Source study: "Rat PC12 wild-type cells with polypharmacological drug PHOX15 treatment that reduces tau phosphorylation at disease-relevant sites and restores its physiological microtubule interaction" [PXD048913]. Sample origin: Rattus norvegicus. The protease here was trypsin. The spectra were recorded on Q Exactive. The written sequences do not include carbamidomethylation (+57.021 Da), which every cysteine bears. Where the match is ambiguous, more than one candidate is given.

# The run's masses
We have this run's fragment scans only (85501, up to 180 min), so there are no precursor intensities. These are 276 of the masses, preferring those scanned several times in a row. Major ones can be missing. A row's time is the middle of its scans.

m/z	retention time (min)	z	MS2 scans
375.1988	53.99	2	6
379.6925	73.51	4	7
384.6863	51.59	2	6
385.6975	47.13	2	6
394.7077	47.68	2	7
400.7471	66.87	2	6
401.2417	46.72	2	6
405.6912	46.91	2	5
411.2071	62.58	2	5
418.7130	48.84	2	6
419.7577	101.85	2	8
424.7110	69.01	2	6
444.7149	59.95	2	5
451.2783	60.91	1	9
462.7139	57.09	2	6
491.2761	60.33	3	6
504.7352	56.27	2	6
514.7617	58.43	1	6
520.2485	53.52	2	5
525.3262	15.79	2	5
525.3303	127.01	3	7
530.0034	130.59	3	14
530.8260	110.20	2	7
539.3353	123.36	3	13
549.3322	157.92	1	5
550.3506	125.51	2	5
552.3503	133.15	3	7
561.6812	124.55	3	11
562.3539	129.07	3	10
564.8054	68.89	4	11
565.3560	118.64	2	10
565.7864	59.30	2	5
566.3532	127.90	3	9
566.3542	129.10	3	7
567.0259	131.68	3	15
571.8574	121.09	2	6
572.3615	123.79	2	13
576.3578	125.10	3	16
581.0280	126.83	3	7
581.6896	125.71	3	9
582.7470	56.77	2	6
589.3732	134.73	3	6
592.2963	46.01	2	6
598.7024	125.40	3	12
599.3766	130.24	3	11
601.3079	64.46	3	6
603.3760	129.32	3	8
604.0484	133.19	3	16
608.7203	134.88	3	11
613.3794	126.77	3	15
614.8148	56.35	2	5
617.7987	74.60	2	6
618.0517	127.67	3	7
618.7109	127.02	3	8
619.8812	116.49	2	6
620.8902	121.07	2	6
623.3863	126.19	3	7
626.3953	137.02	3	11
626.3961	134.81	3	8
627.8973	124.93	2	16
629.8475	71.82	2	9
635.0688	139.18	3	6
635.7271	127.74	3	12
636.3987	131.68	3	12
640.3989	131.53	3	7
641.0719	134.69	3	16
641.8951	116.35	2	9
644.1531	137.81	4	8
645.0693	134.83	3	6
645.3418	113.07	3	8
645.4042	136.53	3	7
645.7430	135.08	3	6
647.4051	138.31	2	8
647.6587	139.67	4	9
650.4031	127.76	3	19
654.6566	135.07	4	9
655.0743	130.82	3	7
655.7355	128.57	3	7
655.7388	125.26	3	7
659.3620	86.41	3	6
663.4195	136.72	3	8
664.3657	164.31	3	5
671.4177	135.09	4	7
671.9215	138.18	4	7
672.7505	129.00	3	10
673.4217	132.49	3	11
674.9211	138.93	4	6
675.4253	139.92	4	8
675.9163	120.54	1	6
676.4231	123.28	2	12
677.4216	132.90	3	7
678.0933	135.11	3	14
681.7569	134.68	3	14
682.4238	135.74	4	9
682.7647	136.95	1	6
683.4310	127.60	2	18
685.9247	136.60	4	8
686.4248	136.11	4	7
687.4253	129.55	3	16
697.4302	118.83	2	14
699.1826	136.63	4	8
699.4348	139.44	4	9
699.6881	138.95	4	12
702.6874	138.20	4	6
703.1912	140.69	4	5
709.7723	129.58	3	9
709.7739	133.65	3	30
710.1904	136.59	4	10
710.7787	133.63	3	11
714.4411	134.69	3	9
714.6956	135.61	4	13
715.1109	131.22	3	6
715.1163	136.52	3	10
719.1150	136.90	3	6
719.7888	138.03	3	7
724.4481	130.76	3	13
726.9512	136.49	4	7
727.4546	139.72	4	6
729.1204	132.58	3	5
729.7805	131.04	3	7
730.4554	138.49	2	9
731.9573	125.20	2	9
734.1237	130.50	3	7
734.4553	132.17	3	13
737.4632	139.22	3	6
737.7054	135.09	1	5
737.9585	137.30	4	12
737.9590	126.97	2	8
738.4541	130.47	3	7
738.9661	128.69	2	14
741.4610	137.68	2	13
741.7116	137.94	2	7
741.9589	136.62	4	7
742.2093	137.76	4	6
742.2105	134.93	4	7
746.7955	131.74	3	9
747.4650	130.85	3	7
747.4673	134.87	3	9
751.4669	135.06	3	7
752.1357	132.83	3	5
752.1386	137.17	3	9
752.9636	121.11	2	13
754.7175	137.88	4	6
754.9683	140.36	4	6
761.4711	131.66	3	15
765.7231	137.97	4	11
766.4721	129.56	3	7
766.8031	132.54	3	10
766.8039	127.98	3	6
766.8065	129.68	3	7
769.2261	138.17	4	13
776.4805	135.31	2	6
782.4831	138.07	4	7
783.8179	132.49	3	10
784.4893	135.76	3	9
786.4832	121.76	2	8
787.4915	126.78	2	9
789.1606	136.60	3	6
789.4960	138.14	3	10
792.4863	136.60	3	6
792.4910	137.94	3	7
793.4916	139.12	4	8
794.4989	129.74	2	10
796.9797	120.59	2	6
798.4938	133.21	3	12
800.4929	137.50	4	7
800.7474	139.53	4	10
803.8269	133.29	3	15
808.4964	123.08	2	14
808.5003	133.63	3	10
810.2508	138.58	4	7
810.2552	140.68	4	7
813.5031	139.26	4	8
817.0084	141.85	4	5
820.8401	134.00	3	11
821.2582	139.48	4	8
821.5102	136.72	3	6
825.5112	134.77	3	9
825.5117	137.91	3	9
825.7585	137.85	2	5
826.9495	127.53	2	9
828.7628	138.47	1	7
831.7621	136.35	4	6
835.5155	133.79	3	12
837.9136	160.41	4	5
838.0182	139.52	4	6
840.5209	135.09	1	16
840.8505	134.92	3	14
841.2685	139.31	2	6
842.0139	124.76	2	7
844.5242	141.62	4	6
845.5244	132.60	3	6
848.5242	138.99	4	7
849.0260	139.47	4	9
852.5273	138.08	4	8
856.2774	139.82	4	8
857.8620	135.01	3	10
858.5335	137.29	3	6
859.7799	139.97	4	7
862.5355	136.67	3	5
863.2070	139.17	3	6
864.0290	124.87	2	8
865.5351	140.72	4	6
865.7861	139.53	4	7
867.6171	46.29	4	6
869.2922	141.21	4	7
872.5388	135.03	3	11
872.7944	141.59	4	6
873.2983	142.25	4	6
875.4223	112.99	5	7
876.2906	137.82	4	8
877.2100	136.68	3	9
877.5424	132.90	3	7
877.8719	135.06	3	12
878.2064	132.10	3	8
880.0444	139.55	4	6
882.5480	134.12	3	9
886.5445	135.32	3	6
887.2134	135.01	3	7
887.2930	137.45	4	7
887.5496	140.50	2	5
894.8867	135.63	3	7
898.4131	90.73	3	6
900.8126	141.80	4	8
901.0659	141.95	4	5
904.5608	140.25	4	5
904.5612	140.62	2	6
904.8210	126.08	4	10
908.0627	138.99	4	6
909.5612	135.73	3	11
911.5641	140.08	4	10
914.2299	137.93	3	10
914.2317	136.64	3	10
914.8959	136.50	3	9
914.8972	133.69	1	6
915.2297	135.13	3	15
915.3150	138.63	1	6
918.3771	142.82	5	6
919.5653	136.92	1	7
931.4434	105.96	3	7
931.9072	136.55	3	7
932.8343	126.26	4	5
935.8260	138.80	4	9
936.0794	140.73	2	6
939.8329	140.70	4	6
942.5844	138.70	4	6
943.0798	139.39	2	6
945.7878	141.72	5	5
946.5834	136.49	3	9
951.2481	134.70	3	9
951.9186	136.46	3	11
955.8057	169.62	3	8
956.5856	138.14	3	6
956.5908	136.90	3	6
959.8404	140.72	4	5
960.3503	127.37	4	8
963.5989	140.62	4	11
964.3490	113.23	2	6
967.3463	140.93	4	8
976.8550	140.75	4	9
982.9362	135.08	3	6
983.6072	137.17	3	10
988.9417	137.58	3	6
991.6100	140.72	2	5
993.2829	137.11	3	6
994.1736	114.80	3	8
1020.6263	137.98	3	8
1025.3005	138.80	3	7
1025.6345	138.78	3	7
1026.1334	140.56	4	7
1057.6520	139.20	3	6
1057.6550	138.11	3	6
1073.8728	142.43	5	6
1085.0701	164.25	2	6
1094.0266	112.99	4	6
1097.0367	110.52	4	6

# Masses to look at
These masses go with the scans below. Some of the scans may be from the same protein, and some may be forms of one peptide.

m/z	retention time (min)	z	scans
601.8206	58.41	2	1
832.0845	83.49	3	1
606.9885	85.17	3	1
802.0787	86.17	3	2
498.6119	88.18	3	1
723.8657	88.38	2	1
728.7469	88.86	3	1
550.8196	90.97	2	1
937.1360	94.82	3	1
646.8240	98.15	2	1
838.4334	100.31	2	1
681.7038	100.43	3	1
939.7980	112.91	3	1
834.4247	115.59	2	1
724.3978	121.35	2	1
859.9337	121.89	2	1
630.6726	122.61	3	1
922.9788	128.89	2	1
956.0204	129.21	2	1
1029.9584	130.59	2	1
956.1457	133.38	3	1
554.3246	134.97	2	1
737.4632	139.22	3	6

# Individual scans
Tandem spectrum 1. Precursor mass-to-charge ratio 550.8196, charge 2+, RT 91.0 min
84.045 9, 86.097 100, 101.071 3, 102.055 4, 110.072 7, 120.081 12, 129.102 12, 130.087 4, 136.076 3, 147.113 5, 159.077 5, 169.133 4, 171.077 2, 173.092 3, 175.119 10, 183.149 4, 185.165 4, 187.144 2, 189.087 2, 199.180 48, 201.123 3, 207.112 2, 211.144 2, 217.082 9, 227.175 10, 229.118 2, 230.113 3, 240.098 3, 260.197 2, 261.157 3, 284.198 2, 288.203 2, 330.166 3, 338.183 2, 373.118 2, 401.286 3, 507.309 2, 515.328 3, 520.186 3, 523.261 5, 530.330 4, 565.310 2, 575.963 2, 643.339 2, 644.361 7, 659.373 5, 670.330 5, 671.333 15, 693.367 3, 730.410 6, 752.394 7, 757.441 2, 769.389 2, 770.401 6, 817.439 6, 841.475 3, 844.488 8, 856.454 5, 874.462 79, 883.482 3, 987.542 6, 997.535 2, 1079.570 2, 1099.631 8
Assignment: LIGSAEELIR
Confidence: 99%
Alternative assignments: nothing close
Source protein: DnaJ homolog subfamily C member 3 (Dnajc3, Q9R0T3)
Explained peaks: 84.05 immonium E-H2O, 86.10 immonium L/I, 102.06 immonium E, 159.08 int. SA, 175.12 y1, 199.18 a2, 227.18 b2, 284.20 b3, 288.20 y2, 401.29 y3, 530.33 y4, 659.37 y5, 730.41 y6, 817.44 y7, 856.45 y8-H2O, 874.46 y8, 987.54 y9

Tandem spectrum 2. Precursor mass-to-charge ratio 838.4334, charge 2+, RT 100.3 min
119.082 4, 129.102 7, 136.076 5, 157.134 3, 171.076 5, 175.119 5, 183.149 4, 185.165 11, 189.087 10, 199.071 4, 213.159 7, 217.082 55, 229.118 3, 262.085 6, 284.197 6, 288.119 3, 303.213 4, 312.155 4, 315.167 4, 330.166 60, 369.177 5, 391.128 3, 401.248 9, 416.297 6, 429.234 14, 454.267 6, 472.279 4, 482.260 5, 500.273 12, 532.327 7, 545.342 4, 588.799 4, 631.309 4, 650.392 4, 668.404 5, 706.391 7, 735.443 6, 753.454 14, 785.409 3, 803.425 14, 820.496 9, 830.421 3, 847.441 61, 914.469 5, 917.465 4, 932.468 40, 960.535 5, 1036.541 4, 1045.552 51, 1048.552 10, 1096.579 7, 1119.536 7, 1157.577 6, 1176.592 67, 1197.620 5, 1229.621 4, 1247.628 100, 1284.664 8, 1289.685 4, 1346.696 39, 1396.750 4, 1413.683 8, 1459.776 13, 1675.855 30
Assignment: SELVAMLEEEELRK
Confidence: 99%
Alternative assignments: nothing close
Source protein: ADP-ribosylation factor-like protein 1 (Arl1, P61212)
Explained peaks: 129.10 y1-H2O, 185.17 int. LV-CO, 189.09 a2, 199.07 b2-H2O, 213.16 int. LV, 217.08 b2, 284.20 int. LVA, 303.21 y2, 312.16 b3-H2O, 330.17 b3, 416.30 y3, 429.23 b4, 472.28 a5, 482.26 b5-H2O, 500.27 b5, 545.34 y4, 588.80 y9++, 631.31 b6, 785.41 y6-H2O, 803.43 y6, 932.47 y7, 1045.55 y8, 1176.59 y9, 1229.62 y10-H2O, 1247.63 y10, 1346.70 y11, 1459.78 y12, 1675.86 prec
Probable co-eluting peptide: TCESTYNLSSPFLR (2+), giving 175.12 y1, 262.09 b2, 391.13 b3, 532.33 y4, 706.39 y6, 1096.58 y9, 1197.62 y10, 1284.66 y11

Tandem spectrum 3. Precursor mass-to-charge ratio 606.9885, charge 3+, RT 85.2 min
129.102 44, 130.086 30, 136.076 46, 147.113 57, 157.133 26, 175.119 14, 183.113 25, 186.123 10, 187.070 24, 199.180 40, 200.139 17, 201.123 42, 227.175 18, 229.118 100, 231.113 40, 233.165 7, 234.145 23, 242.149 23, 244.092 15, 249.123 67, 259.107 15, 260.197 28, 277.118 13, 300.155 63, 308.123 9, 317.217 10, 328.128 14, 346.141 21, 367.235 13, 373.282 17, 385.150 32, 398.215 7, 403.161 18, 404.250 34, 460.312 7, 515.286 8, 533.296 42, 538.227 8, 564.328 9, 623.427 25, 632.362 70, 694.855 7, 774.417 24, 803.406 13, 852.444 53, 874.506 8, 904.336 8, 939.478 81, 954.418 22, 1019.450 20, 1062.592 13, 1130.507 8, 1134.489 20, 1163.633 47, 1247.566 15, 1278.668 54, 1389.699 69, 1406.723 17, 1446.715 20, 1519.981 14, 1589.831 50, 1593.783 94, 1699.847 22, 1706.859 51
Assignment: LDALQDTGMNHHLLLK
Confidence: 99%
Alternative assignments: nothing close
Source protein: Nucleobindin-2 (Nucb2, Q9JI85)
Explained peaks: 129.10 y1-H2O, 130.09 y1-NH3, 147.11 y1, 201.12 a2, 229.12 b2, 260.20 y2, 300.16 b3, 373.28 y3, 623.43 y5, 694.86 y12-H2O++, 1062.59 y9, 1163.63 y10, 1278.67 y11, 1389.70 y12-NH3, 1406.72 y12

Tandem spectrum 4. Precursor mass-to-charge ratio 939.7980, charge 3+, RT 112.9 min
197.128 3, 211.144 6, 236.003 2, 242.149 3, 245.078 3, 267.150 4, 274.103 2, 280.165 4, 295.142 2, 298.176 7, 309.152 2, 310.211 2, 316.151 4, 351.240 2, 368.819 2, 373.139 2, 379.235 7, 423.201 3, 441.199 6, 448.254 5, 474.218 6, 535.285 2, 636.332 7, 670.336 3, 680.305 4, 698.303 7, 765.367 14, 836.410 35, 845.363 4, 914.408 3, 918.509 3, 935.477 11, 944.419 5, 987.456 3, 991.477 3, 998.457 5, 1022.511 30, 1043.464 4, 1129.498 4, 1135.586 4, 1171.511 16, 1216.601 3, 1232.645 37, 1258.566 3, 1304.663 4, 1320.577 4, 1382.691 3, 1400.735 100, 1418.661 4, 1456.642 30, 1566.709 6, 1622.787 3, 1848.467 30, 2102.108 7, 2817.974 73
Assignment: LSDASPVEDEQFVPAPLSVAETSSSVR
Confidence: 99%
Alternative assignments: nothing close
Source protein: Kinectin 1 (Ktn1, A0A8I6A4W2)
Explained peaks: 197.13 int. PV, 211.14 int. PL, 245.08 int. ED, 274.10 int. SDA, 280.17 int. PLS-H2O, 298.18 int. PLS, 316.15 b3, 379.24 int. PAPL, 441.20 int. PVED, 448.25 y4, 474.22 b5, 535.29 y5, 636.33 y6, 670.34 b7, 698.30 int. PVEDEQ, 765.37 y7, 836.41 y8, 914.41 b9, 935.48 y9, 1022.51 y10, 1043.46 b10, 1135.59 y11, 1171.51 b11, 1232.65 y12, 1400.74 y14

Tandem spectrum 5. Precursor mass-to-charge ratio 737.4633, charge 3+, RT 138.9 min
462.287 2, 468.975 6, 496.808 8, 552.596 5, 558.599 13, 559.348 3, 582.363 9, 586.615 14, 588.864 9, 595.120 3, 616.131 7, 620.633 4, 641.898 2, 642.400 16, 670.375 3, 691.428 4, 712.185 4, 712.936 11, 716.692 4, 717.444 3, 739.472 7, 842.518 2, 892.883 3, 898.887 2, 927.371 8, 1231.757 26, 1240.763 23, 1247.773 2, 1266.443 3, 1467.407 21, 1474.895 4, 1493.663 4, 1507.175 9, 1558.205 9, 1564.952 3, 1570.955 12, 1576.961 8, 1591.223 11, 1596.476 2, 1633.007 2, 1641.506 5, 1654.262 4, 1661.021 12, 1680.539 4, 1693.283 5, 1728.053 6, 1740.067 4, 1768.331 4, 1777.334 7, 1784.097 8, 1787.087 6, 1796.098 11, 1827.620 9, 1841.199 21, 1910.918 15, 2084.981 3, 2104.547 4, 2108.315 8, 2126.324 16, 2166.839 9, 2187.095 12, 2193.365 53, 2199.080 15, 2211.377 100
Assignment: unassigned

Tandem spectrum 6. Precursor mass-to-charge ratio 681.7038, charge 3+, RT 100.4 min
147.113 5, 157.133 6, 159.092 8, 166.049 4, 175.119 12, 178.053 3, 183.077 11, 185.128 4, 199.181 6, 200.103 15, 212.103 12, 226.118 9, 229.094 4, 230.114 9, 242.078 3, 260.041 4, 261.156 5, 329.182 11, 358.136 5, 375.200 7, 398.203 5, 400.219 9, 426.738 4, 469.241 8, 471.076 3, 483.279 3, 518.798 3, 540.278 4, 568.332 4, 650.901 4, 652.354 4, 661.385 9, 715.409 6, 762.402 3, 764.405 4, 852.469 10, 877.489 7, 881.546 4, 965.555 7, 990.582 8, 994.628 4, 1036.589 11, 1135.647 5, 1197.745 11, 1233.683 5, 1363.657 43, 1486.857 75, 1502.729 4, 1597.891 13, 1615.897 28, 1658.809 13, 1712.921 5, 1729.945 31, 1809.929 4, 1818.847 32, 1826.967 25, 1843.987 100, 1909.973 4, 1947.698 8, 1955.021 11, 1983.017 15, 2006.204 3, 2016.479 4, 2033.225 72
Assignment: AQNNEMGTSVLIMRPILR
Confidence: 90%
Alternative assignments: nothing close
Source protein: Inositol 1,4,5-trisphosphate-gated calcium channel ITPR3 (Itpr3, Q63269)
Explained peaks: 175.12 y1, 183.08 b2-NH3, 200.10 b2, 229.09 int. NN, 358.14 int. NNE, 881.55 y7-NH3, 994.63 y8-NH3, 1197.75 y10, 1486.86 y13, 1597.89 y14-H2O, 1615.90 y14, 1712.92 y15-NH3, 1729.95 y15, 1826.97 y16-NH3, 1843.99 y16, 1955.02 y17-NH3

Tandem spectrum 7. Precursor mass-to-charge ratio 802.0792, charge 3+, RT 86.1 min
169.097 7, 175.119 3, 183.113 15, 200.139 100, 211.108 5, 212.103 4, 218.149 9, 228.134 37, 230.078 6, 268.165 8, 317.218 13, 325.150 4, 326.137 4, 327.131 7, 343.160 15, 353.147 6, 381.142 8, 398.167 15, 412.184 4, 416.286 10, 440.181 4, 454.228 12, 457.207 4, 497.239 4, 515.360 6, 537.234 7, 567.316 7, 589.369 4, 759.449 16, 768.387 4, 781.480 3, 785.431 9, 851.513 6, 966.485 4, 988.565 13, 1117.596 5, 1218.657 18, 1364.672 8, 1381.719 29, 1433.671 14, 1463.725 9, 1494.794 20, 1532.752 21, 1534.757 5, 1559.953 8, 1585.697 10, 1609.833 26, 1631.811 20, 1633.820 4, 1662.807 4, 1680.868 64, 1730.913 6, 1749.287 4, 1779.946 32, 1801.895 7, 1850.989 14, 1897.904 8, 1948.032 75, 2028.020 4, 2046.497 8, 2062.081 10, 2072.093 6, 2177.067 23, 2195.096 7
Assignment: NIDNPAVADIYTEHAHQVVVAK
Confidence: 99%
Alternative assignments: nothing close
Source protein: WD repeat-containing protein 1 (Wdr1, Q5RKI0)
Explained peaks: 169.10 int. PA, 200.14 a2, 211.11 b2-NH3, 212.10 int. NP, 218.15 y2, 228.13 b2, 230.08 int. DN, 268.17 int. PAV, 317.22 y3, 325.15 b3-H2O, 326.14 b3-NH3, 327.13 int. DNP, 343.16 b3, 398.17 int. DNPA, 416.29 y4, 440.18 b4-NH3, 454.23 int. PAVAD, 457.21 b4, 515.36 y5, 537.23 b5-NH3, 567.32 int. PAVADI, 851.51 y8, 988.57 y9, 1117.60 y10, 1218.66 y11, 1364.67 y12-NH3, 1381.72 y12, 1494.79 y13, 1609.83 y14, 1680.87 y15, 1779.95 y16, 1850.99 y17, 1948.03 y18, 2062.08 y19, 2177.07 y20

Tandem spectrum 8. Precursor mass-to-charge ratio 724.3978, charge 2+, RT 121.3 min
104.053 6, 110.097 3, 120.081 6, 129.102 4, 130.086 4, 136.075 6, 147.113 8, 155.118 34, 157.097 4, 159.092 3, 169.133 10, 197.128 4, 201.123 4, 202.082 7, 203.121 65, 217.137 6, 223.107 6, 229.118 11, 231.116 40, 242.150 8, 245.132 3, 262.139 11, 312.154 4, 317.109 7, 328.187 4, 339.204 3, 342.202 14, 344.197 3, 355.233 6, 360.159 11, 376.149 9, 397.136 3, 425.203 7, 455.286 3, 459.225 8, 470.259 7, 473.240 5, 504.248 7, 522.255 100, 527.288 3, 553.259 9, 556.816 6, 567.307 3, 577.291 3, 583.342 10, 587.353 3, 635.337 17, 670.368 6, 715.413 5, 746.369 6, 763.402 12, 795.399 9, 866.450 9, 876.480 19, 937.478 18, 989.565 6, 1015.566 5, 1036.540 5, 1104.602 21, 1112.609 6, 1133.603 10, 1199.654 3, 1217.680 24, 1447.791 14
Assignment: VMLDLLQIPYDK
Confidence: 99%
Alternative assignments: nothing close
Source protein: Inositol 1,4,5-trisphosphate-gated calcium channel ITPR3 (Itpr3, Q63269)
Explained peaks: 104.05 immonium M, 129.10 y1-H2O, 130.09 y1-NH3, 136.08 immonium Y, 147.11 y1, 201.12 int. LD-CO, 203.12 a2, 217.14 int. ML-CO, 229.12 int. LD, 231.12 b2, 242.15 int. LQ, 245.13 int. ML, 262.14 y2, 339.20 int. QIP, 342.20 int. LDL, 344.20 b3, 355.23 int. LLQ, 360.16 int. MLD, 376.15 int. PYD, 425.20 y3, 455.29 int. LDLL, 459.23 b4, 470.26 int. DLLQ, 473.24 int. MLDL, 504.25 y4-H2O, 522.26 y4, 635.34 y5, 746.37 y6-NH3, 763.40 y6, 876.48 y7, 989.57 y8, 1104.60 y9, 1199.65 y10-H2O, 1217.68 y10, 1447.79 prec

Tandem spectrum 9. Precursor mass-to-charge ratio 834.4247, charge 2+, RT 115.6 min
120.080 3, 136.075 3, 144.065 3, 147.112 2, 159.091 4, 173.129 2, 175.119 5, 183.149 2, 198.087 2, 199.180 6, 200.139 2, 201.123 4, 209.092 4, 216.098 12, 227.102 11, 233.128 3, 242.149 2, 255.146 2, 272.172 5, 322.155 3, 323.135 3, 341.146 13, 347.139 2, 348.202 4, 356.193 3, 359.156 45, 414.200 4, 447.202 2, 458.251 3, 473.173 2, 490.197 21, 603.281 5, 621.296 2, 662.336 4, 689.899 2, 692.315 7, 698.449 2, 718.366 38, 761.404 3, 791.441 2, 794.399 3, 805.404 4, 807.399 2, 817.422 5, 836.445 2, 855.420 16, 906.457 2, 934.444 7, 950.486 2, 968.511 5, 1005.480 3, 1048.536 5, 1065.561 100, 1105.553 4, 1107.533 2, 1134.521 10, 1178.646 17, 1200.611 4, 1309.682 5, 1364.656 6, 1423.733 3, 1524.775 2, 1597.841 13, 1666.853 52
Assignment: (ac)-TTNMLPLHPYWPR
Confidence: 99%
Alternative assignments: nothing close
Source protein: 3-beta-hydroxysteroid-Delta(8),Delta(7)-isomerase (Ebp, Q9JJ46)
Explained peaks: 136.08 immonium Y, 144.07 b1, 159.09 immonium W, 175.12 y1, 198.09 int. TN-H2O, 216.10 int. TN, 227.10 b2-H2O, 255.15 y2-NH3, 272.17 y2, 341.15 b3-H2O, 347.14 int. TNM, 348.20 int. PLH, 359.16 b3, 447.20 int. PYW, 458.25 y3, 473.17 b4-NH3, 490.20 b4, 603.28 b5, 718.37 y5, 794.40 int. PLHPYW, 855.42 y6, 968.51 y7, 1048.54 y8-NH3, 1065.56 y8, 1178.65 y9, 1309.68 y10, 1423.73 y11, 1524.78 y12
Probable co-eluting peptide: RDFMAALEAEPYDDIVGETVEK (3+), giving 147.11 y1, 662.34 y6, 692.32 b6, 761.40 y7, 805.40 b7, 934.44 b8, 1005.48 b9, 1134.52 b10, 1364.66 y12

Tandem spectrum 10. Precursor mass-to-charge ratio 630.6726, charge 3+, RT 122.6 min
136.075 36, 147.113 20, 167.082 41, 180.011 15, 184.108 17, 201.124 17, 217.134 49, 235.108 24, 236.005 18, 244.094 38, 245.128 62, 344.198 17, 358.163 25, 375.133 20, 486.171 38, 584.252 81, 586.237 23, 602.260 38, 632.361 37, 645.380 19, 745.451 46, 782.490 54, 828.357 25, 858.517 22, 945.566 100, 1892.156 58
Assignment: QMDQVPFVSLIEDLKK
Confidence: 90%
Alternative assignments: nothing close
Source protein: Kinectin 1 (Ktn1, A0A8I6A4W2)
Explained peaks: 147.11 y1, 201.12 int. SL, 217.13 int. PF-CO, 244.09 int. DQ, 245.13 int. PF, 344.20 int. VPF, 358.16 int. IED, 375.13 b3, 486.17 b4-NH3, 584.25 b5-H2O, 602.26 b5, 632.36 y5, 745.45 y6, 945.57 y8

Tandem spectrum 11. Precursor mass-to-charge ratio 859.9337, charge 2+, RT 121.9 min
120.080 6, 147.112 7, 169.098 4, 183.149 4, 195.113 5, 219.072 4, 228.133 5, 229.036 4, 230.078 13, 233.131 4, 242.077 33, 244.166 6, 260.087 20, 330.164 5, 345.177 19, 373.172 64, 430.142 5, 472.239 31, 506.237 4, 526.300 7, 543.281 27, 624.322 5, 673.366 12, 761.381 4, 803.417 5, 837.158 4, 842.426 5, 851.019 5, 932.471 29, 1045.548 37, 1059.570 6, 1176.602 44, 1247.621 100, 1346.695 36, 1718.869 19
Against scan 2, the neutral mass is about 43.00 Da heavier. Recurring here: that scan's y6, y7, y8, y9, y10 and y11. Shifted by that mass: that scan's b2 to 260.09, b3 to 373.17, b4 to 472.24, b5 to 543.28.
Assignment: (carb)-SELVAMLEEEELRK
Confidence: 90%
Alternative assignments: nothing close
Source protein: ADP-ribosylation factor-like protein 1 (Arl1, P61212)
Explained peaks: 147.11 y1, 242.08 b2-H2O, 260.09 b2, 345.18 a3, 373.17 b3, 472.24 b4, 543.28 b5, 624.32 y10++, 803.42 y6, 932.47 y7, 1045.55 y8, 1176.60 y9, 1247.62 y10, 1346.70 y11, 1718.87 prec

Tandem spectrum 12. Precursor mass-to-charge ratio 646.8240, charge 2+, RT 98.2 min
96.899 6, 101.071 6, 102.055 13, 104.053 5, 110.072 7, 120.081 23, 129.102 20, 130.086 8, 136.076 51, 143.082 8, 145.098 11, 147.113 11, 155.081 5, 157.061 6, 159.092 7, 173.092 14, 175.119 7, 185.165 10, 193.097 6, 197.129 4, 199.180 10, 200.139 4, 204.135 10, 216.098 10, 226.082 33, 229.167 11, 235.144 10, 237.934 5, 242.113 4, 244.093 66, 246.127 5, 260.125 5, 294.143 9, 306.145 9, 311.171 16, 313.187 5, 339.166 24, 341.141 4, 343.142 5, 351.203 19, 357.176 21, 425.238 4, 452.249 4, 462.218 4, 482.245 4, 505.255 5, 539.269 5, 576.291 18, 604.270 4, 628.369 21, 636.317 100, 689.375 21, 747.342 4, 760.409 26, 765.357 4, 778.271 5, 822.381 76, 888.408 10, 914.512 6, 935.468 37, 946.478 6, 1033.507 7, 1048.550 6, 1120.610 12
Assignment: TASSWALALCGR
Confidence: 99%
Alternative assignments: nothing close
Source protein: Aladin WD repeat nucleoporin (Aaas, A0ABK0LBY3)
Explained peaks: 145.10 a2, 155.08 b2-H2O, 159.09 immonium W, 173.09 b2, 175.12 y1, 242.11 b3-H2O, 260.13 b3, 505.26 y4, 576.29 y5, 604.27 b6, 689.38 y6, 760.41 y7, 946.48 y8

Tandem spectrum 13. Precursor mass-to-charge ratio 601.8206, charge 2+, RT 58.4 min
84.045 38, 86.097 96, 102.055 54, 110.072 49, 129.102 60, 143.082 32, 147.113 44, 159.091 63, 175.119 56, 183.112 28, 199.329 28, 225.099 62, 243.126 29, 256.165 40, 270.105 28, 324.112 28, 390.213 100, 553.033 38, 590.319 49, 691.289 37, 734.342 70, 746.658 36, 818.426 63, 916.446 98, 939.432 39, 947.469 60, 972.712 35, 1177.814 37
Assignment: AALEDLTGREK
Confidence: 99%
Alternative assignments: nothing close
Source protein: Kinectin 1 (Ktn1, A0A8I6A4W2)
Explained peaks: 84.05 immonium E-H2O, 86.10 immonium L/I, 102.06 immonium E, 129.10 y1-H2O, 143.08 b2, 147.11 y1, 256.17 b3, 590.32 y5, 818.43 y7, 947.47 y8

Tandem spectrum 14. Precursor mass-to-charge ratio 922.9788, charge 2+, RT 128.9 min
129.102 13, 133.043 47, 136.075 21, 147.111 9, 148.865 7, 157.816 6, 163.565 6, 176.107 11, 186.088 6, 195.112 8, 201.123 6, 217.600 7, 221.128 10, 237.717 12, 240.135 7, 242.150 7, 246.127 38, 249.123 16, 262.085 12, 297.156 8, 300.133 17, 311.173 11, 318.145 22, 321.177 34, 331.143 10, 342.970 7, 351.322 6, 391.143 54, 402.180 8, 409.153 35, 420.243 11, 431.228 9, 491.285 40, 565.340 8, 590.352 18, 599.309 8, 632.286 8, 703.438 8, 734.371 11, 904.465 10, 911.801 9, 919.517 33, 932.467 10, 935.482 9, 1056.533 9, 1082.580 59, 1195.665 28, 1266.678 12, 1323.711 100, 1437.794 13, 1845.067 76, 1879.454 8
Assignment: FTCIGALYSELVAVSSK
Confidence: 99%
Alternative assignments: nothing close
Source protein: E3 ubiquitin-protein ligase UBR5 (Ubr5, Q62671)
Explained peaks: 129.10 y1-H2O, 133.04 immonium C(cam), 136.08 immonium Y, 147.11 y1, 221.13 a2, 242.15 int. IGA, 249.12 b2, 262.09 int. TC, 321.18 y3, 331.14 int. CIG, 391.14 b3-H2O, 402.18 int. CIGA, 409.15 b3, 420.24 y4, 491.29 y5, 590.35 y6, 632.29 b6-H2O, 703.44 y7, 919.52 y9, 1082.58 y10, 1195.67 y11, 1266.68 y12, 1323.71 y13

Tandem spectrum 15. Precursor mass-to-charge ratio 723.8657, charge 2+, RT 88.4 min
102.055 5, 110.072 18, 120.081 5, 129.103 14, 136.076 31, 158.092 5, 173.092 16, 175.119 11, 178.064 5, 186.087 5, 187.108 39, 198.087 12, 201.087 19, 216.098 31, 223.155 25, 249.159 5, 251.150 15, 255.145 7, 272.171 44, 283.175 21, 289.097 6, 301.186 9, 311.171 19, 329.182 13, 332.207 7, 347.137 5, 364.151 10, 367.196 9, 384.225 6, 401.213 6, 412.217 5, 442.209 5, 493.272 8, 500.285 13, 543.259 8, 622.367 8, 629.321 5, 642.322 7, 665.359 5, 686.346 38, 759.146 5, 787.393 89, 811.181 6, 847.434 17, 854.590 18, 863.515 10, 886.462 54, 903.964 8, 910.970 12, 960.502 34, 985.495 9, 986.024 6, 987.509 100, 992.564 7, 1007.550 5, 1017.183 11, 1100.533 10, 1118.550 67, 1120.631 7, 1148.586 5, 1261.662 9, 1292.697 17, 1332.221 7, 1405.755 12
Assignment: GGTLMTVTGEVEPR
Confidence: 99%
Alternative assignments: nothing close
Source protein: Cleavage stimulation factor subunit 2 (Cstf2, A0A8J8XR33)
Explained peaks: 102.06 immonium E, 158.09 y1-NH3, 175.12 y1, 198.09 b3-H2O, 216.10 b3, 255.15 y2-NH3, 272.17 y2, 301.19 a4, 311.17 b4-H2O, 329.18 b4, 401.21 y3, 442.21 b5-H2O, 500.29 y4, 543.26 b6-H2O, 629.32 y5, 642.32 b7-H2O, 686.35 y6, 787.39 y7, 886.46 y8, 987.51 y9, 1100.53 y10-H2O, 1118.55 y10

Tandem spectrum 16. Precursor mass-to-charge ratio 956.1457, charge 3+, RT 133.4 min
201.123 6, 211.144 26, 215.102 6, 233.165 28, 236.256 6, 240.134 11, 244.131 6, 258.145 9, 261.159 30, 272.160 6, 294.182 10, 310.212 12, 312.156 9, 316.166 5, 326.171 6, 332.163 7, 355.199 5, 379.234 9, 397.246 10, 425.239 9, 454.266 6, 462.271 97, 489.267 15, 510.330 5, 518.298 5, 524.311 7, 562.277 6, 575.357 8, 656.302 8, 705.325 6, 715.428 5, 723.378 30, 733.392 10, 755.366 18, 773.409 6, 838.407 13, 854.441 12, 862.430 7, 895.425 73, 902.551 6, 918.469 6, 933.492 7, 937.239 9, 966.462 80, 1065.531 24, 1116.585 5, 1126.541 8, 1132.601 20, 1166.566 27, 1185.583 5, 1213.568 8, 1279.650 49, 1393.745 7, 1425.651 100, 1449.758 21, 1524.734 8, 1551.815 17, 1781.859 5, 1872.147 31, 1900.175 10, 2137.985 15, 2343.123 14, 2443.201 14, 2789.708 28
Assignment: VDPLVSLMMVEKVPDSTYEMIGGLDK
Confidence: 90%
Alternative assignments: nothing close
Source protein: 26S proteasome regulatory subunit 8 (Psmc5, P62198)
Explained peaks: 215.10 b2, 244.13 y2-H2O, 310.21 int. PLV, 312.16 b3, 326.17 int. DPL, 332.16 int. SLM, 397.25 a4, 425.24 b4, 454.27 int. EKVP, 489.27 y5, 510.33 int. PLVSL, 524.31 b5, 656.30 y12-NH3++, 733.39 y7, 862.43 y8, 1126.54 y10, 1213.57 y11, 1425.65 y13, 1524.73 y14, 1781.86 y16, 2343.12 y21
Probable co-eluting peptide: LFVTGLFSLNQDIPAFK (2+), giving 261.16 b2, 294.18 y2, 462.27 y4, 518.30 b5, 575.36 y5, 1132.60 y10

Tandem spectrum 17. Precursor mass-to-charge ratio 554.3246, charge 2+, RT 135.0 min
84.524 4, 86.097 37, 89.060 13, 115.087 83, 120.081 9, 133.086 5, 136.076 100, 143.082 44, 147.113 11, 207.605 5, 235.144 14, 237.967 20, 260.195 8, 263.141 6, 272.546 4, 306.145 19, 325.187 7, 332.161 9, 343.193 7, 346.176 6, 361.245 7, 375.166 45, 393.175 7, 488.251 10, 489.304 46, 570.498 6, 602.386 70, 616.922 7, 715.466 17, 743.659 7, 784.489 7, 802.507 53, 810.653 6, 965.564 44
Assignment: (carb)-VYSILGATLK
Confidence: 85%
Alternative assignments: nothing close
Source protein: WD repeat-containing protein 1 (Wdr1, Q5RKI0)
Explained peaks: 86.10 immonium L/I, 115.09 a1, 136.08 immonium Y, 143.08 b1, 147.11 y1, 260.20 y2, 306.15 b2, 361.25 y3, 375.17 b3-H2O, 393.18 b3, 488.25 b4-H2O, 489.30 y5, 602.39 y6, 715.47 y7, 784.49 y8-H2O, 802.51 y8, 965.56 y9

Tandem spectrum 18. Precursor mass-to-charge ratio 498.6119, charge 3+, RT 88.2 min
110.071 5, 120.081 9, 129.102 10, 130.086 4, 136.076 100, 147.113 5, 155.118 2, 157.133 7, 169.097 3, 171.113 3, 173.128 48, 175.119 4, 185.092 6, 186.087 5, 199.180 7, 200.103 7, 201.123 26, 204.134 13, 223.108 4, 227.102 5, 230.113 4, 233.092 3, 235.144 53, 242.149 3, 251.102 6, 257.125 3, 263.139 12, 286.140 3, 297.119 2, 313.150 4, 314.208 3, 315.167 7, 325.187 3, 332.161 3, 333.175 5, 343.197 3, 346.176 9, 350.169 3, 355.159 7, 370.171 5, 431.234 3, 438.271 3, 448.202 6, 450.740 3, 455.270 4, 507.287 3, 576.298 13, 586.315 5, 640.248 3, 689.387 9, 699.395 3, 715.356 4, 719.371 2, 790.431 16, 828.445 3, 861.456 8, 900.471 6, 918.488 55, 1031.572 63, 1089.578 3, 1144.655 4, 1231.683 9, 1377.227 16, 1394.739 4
Assignment: VYSILGATLKDEGK
Confidence: 99%
Alternative assignments: nothing close
Source protein: WD repeat-containing protein 1 (Wdr1, Q5RKI0)
Explained peaks: 129.10 y1-H2O, 130.09 y1-NH3, 136.08 immonium Y, 147.11 y1, 171.11 int. LG, 173.13 int. SI-CO, 201.12 int. SI, 204.13 y2, 223.11 int. YS-CO, 230.11 int. GAT, 233.09 int. YS-H2O, 235.14 a2, 242.15 int. LGA, 251.10 int. YS, 263.14 b2, 314.21 int. SIL, 315.17 y3-H2O, 332.16 b3-H2O, 333.18 y3, 343.20 int. LGAT, 350.17 b3, 431.23 y8++, 448.20 y4, 450.74 y9-H2O++, 507.29 y10-H2O++, 576.30 y5, 689.39 y6, 790.43 y7, 861.46 y8, 900.47 y9-H2O, 918.49 y9, 1031.57 y10, 1144.66 y11, 1231.68 y12, 1394.74 y13

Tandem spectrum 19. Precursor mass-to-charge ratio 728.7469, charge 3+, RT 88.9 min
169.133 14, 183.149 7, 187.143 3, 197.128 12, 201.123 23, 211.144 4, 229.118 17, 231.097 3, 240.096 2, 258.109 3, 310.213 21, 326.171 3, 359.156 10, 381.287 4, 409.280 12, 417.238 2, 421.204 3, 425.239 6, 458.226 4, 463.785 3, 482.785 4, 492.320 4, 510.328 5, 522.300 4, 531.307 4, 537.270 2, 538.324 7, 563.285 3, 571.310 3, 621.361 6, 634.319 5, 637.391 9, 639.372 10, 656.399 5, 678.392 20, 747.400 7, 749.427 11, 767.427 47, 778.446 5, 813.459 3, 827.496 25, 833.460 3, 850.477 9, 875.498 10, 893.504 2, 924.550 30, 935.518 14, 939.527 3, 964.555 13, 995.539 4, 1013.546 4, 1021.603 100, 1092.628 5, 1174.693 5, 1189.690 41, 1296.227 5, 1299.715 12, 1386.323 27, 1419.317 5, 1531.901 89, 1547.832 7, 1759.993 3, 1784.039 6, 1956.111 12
Assignment: VEPVLVTEQPAPPPEAAALKK
Confidence: 99%
Alternative assignments: nothing close
Source protein: Kinectin 1 (Ktn1, A0A8I6A4W2)
Explained peaks: 201.12 a2, 229.12 b2, 310.21 int. PVL, 326.17 b3, 359.16 int. TEQ, 409.28 int. PVLV, 425.24 b4, 458.23 int. VTEQ, 510.33 a5, 537.27 int. PPEAAA, 538.32 b5, 563.29 int. PPPEAA, 637.39 b6, 639.37 int. PVLVTE, 827.50 y8, 924.55 y9, 995.54 b9, 1021.60 y10, 1189.69 y12, 1547.83 y15, 1759.99 y17, 1956.11 y19

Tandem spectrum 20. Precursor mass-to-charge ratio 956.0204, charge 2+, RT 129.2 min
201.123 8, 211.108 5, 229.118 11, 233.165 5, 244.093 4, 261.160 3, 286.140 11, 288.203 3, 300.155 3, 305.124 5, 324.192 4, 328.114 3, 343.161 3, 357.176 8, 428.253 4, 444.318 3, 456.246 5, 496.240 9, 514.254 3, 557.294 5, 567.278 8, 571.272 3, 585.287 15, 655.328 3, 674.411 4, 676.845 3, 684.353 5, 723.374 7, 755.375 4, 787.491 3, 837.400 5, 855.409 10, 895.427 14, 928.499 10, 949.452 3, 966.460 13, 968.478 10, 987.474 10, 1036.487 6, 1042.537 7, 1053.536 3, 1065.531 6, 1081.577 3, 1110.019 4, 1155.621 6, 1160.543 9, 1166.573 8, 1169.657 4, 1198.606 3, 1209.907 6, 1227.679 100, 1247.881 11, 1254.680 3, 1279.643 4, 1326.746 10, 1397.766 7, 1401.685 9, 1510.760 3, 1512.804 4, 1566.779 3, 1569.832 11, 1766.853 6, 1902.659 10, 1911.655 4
Assignment: EVLGDAVPDDILTEAILK
Confidence: 99%
Alternative assignments: nothing close
Source protein: HBS1-like protein (Hbs1l, Q6AXM7)
Explained peaks: 201.12 a2, 211.11 b2-H2O, 229.12 b2, 244.09 int. GDA, 286.14 int. LGD, 324.19 b3-H2O, 328.11 int. PDD, 343.16 int. GDAV, 357.18 int. LGDA, 444.32 y4, 496.24 b5-H2O, 514.25 b5, 557.29 a6, 567.28 b6-H2O, 585.29 b6, 655.33 int. PDDILT, 674.41 y6, 684.35 b7, 787.49 y7, 1227.68 y11, 1326.75 y12, 1512.80 y14, 1569.83 y15

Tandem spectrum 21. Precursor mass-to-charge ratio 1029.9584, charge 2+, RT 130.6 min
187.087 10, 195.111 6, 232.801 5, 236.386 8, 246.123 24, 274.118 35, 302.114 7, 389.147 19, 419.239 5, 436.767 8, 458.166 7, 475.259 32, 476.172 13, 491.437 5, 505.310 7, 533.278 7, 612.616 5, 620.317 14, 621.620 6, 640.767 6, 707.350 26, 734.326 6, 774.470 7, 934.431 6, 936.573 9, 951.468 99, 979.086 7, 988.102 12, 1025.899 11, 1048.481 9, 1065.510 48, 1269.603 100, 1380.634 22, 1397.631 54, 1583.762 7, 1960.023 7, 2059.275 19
Assignment: SWDSWQGFNPFSSGGPFR
Confidence: 99%
Alternative assignments: nothing close
Source protein: DnaJ homolog subfamily C member 3 (Dnajc3, Q9R0T3)
Explained peaks: 246.12 a2, 274.12 b2, 302.11 int. WD, 389.15 b3, 419.24 y3, 458.17 b4-H2O, 476.17 b4, 533.28 y5, 620.32 y6, 707.35 y7, 934.43 y9-NH3, 951.47 y9, 1048.48 y10-NH3, 1065.51 y10, 1269.60 y12, 1380.63 y13-NH3, 1583.76 y14

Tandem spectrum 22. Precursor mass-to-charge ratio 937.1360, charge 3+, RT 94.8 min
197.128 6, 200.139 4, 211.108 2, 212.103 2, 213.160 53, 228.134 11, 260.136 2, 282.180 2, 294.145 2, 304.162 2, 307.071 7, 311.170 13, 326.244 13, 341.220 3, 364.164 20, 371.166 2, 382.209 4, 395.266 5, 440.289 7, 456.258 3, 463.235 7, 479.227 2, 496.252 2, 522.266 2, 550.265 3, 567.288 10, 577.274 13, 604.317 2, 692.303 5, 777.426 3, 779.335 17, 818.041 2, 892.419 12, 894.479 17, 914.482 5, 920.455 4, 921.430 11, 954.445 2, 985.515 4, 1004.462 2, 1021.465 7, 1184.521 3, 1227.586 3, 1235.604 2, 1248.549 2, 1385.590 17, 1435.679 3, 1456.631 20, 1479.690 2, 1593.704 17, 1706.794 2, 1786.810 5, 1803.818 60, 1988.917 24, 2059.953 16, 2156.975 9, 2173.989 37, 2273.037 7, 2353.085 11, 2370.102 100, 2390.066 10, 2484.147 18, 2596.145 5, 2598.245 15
Assignment: VILNPVNAGQPLHASNYELSDNVGCK
Confidence: 99%
Alternative assignments: nothing close
Source protein: Inositol 1,4,5-trisphosphate-gated calcium channel ITPR3 (Itpr3, Q63269)
Explained peaks: 197.13 int. PV, 200.14 int. LN-CO, 212.10 int. NP, 213.16 b2, 228.13 int. LN, 311.17 int. NPV, 326.24 b3, 341.22 int. ILN, 364.16 y3, 371.17 int. NAGQ, 382.21 int. PVNA, 440.29 b4, 463.24 y4, 567.29 int. PVNAGQ, 577.27 y5, 692.30 y6, 779.34 y7, 892.42 y8, 1021.47 y9, 1184.52 y10, 1385.59 y12, 1456.63 y13, 1593.70 y14, 1706.79 y15, 1786.81 y16-NH3, 1803.82 y16, 1988.92 y18, 2059.95 y19, 2156.98 y20-NH3, 2173.99 y20, 2273.04 y21, 2353.09 y22-NH3, 2370.10 y22, 2484.15 y23

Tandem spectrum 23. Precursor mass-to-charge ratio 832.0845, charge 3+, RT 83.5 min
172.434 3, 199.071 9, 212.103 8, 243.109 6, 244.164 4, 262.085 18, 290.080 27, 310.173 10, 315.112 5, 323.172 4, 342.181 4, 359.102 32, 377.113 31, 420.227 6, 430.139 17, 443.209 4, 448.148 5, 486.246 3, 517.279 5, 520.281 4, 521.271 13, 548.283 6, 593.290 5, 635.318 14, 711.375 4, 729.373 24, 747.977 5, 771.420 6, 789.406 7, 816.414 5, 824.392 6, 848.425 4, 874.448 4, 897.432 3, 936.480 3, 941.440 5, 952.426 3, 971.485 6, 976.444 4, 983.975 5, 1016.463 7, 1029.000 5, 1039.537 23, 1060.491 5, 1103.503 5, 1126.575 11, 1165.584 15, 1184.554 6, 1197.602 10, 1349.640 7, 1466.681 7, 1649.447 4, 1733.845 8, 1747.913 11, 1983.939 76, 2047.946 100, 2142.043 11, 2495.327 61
Assignment: APYKGPPGDDVSIASPNVPETGTPK
Confidence: 90%
Alternative assignments: nothing close
Source protein: HBS1-like protein (Hbs1l, Q6AXM7)
Explained peaks: 244.16 y2, 517.28 b5, 520.28 y10++, 711.38 b7, 729.37 y7, 874.45 b18-H2O++, 1039.54 y10, 1126.58 y11, 1165.58 b24-H2O++, 1184.55 b12, 1197.60 y12
Probable co-eluting peptide: CESAPGCGVWQRPM(ox)IDNPNYK (3+), giving 290.08 b2, 310.17 y2, 377.11 b3, 448.15 b4, 521.27 y4, 1733.85 y14, 2047.95 y17

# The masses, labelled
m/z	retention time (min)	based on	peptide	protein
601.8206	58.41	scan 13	AALEDLTGREK	Ktn1
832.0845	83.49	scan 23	APYKGPPGDDVSIASPNVPETGTPK	Hbs1l
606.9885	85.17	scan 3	LDALQDTGMNHHLLLK	Nucb2
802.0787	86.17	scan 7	NIDNPAVADIYTEHAHQVVVAK	Wdr1
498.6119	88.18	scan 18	VYSILGATLKDEGK	Wdr1
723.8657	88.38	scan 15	GGTLMTVTGEVEPR	Cstf2
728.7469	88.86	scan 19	VEPVLVTEQPAPPPEAAALKK	Ktn1
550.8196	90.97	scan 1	LIGSAEELIR	Dnajc3
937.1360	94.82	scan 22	VILNPVNAGQPLHASNYELSDNVGCK	Itpr3
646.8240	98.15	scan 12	TASSWALALCGR	Aaas
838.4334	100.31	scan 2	SELVAMLEEEELRK	Arl1
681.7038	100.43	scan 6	AQNNEMGTSVLIMRPILR	Itpr3
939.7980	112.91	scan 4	LSDASPVEDEQFVPAPLSVAETSSSVR	Ktn1
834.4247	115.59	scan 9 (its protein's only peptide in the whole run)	(ac)-TTNMLPLHPYWPR	Ebp (rests on one peptide)
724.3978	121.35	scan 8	VMLDLLQIPYDK	Itpr3
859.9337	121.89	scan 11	(carb)-SELVAMLEEEELRK	Arl1
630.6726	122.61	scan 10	QMDQVPFVSLIEDLKK	Ktn1
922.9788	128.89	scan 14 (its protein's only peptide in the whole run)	FTCIGALYSELVAVSSK	Ubr5 (rests on one peptide)
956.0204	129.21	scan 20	EVLGDAVPDDILTEAILK	Hbs1l
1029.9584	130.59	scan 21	SWDSWQGFNPFSSGGPFR	Dnajc3
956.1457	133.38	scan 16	VDPLVSLMMVEKVPDSTYEMIGGLDK	Psmc5
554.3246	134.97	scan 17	(carb)-VYSILGATLK	Wdr1
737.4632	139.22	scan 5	unknown	-

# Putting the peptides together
- Scans 1 and 21: 2 peptides of DnaJ homolog subfamily C member 3 (Dnajc3, Q9R0T3). These scans cover residues 271-280 and 481-498 of its 504 residues.
- Scans 4, 10, 13 and 19: 4 peptides of Kinectin 1 (Ktn1, A0A8I6A4W2). These scans cover residues 86-112, 143-163, 788-803 and 883-893 of its 1325 residues.
- Scans 6, 8 and 22: 3 peptides of Inositol 1,4,5-trisphosphate-gated calcium channel ITPR3 (Itpr3, Q63269). These scans cover residues 183-208, 1205-1216 and 1857-1874 of its 2670 residues.
- Scans 7, 17 and 18: 3 peptides of WD repeat-containing protein 1 (Wdr1, Q5RKI0). These scans cover residues 44-65 and 471-484 of its 606 residues.
- Scans 20 and 23: 2 peptides of HBS1-like protein (Hbs1l, Q6AXM7). These scans cover residues 86-103 and 185-209 of its 679 residues.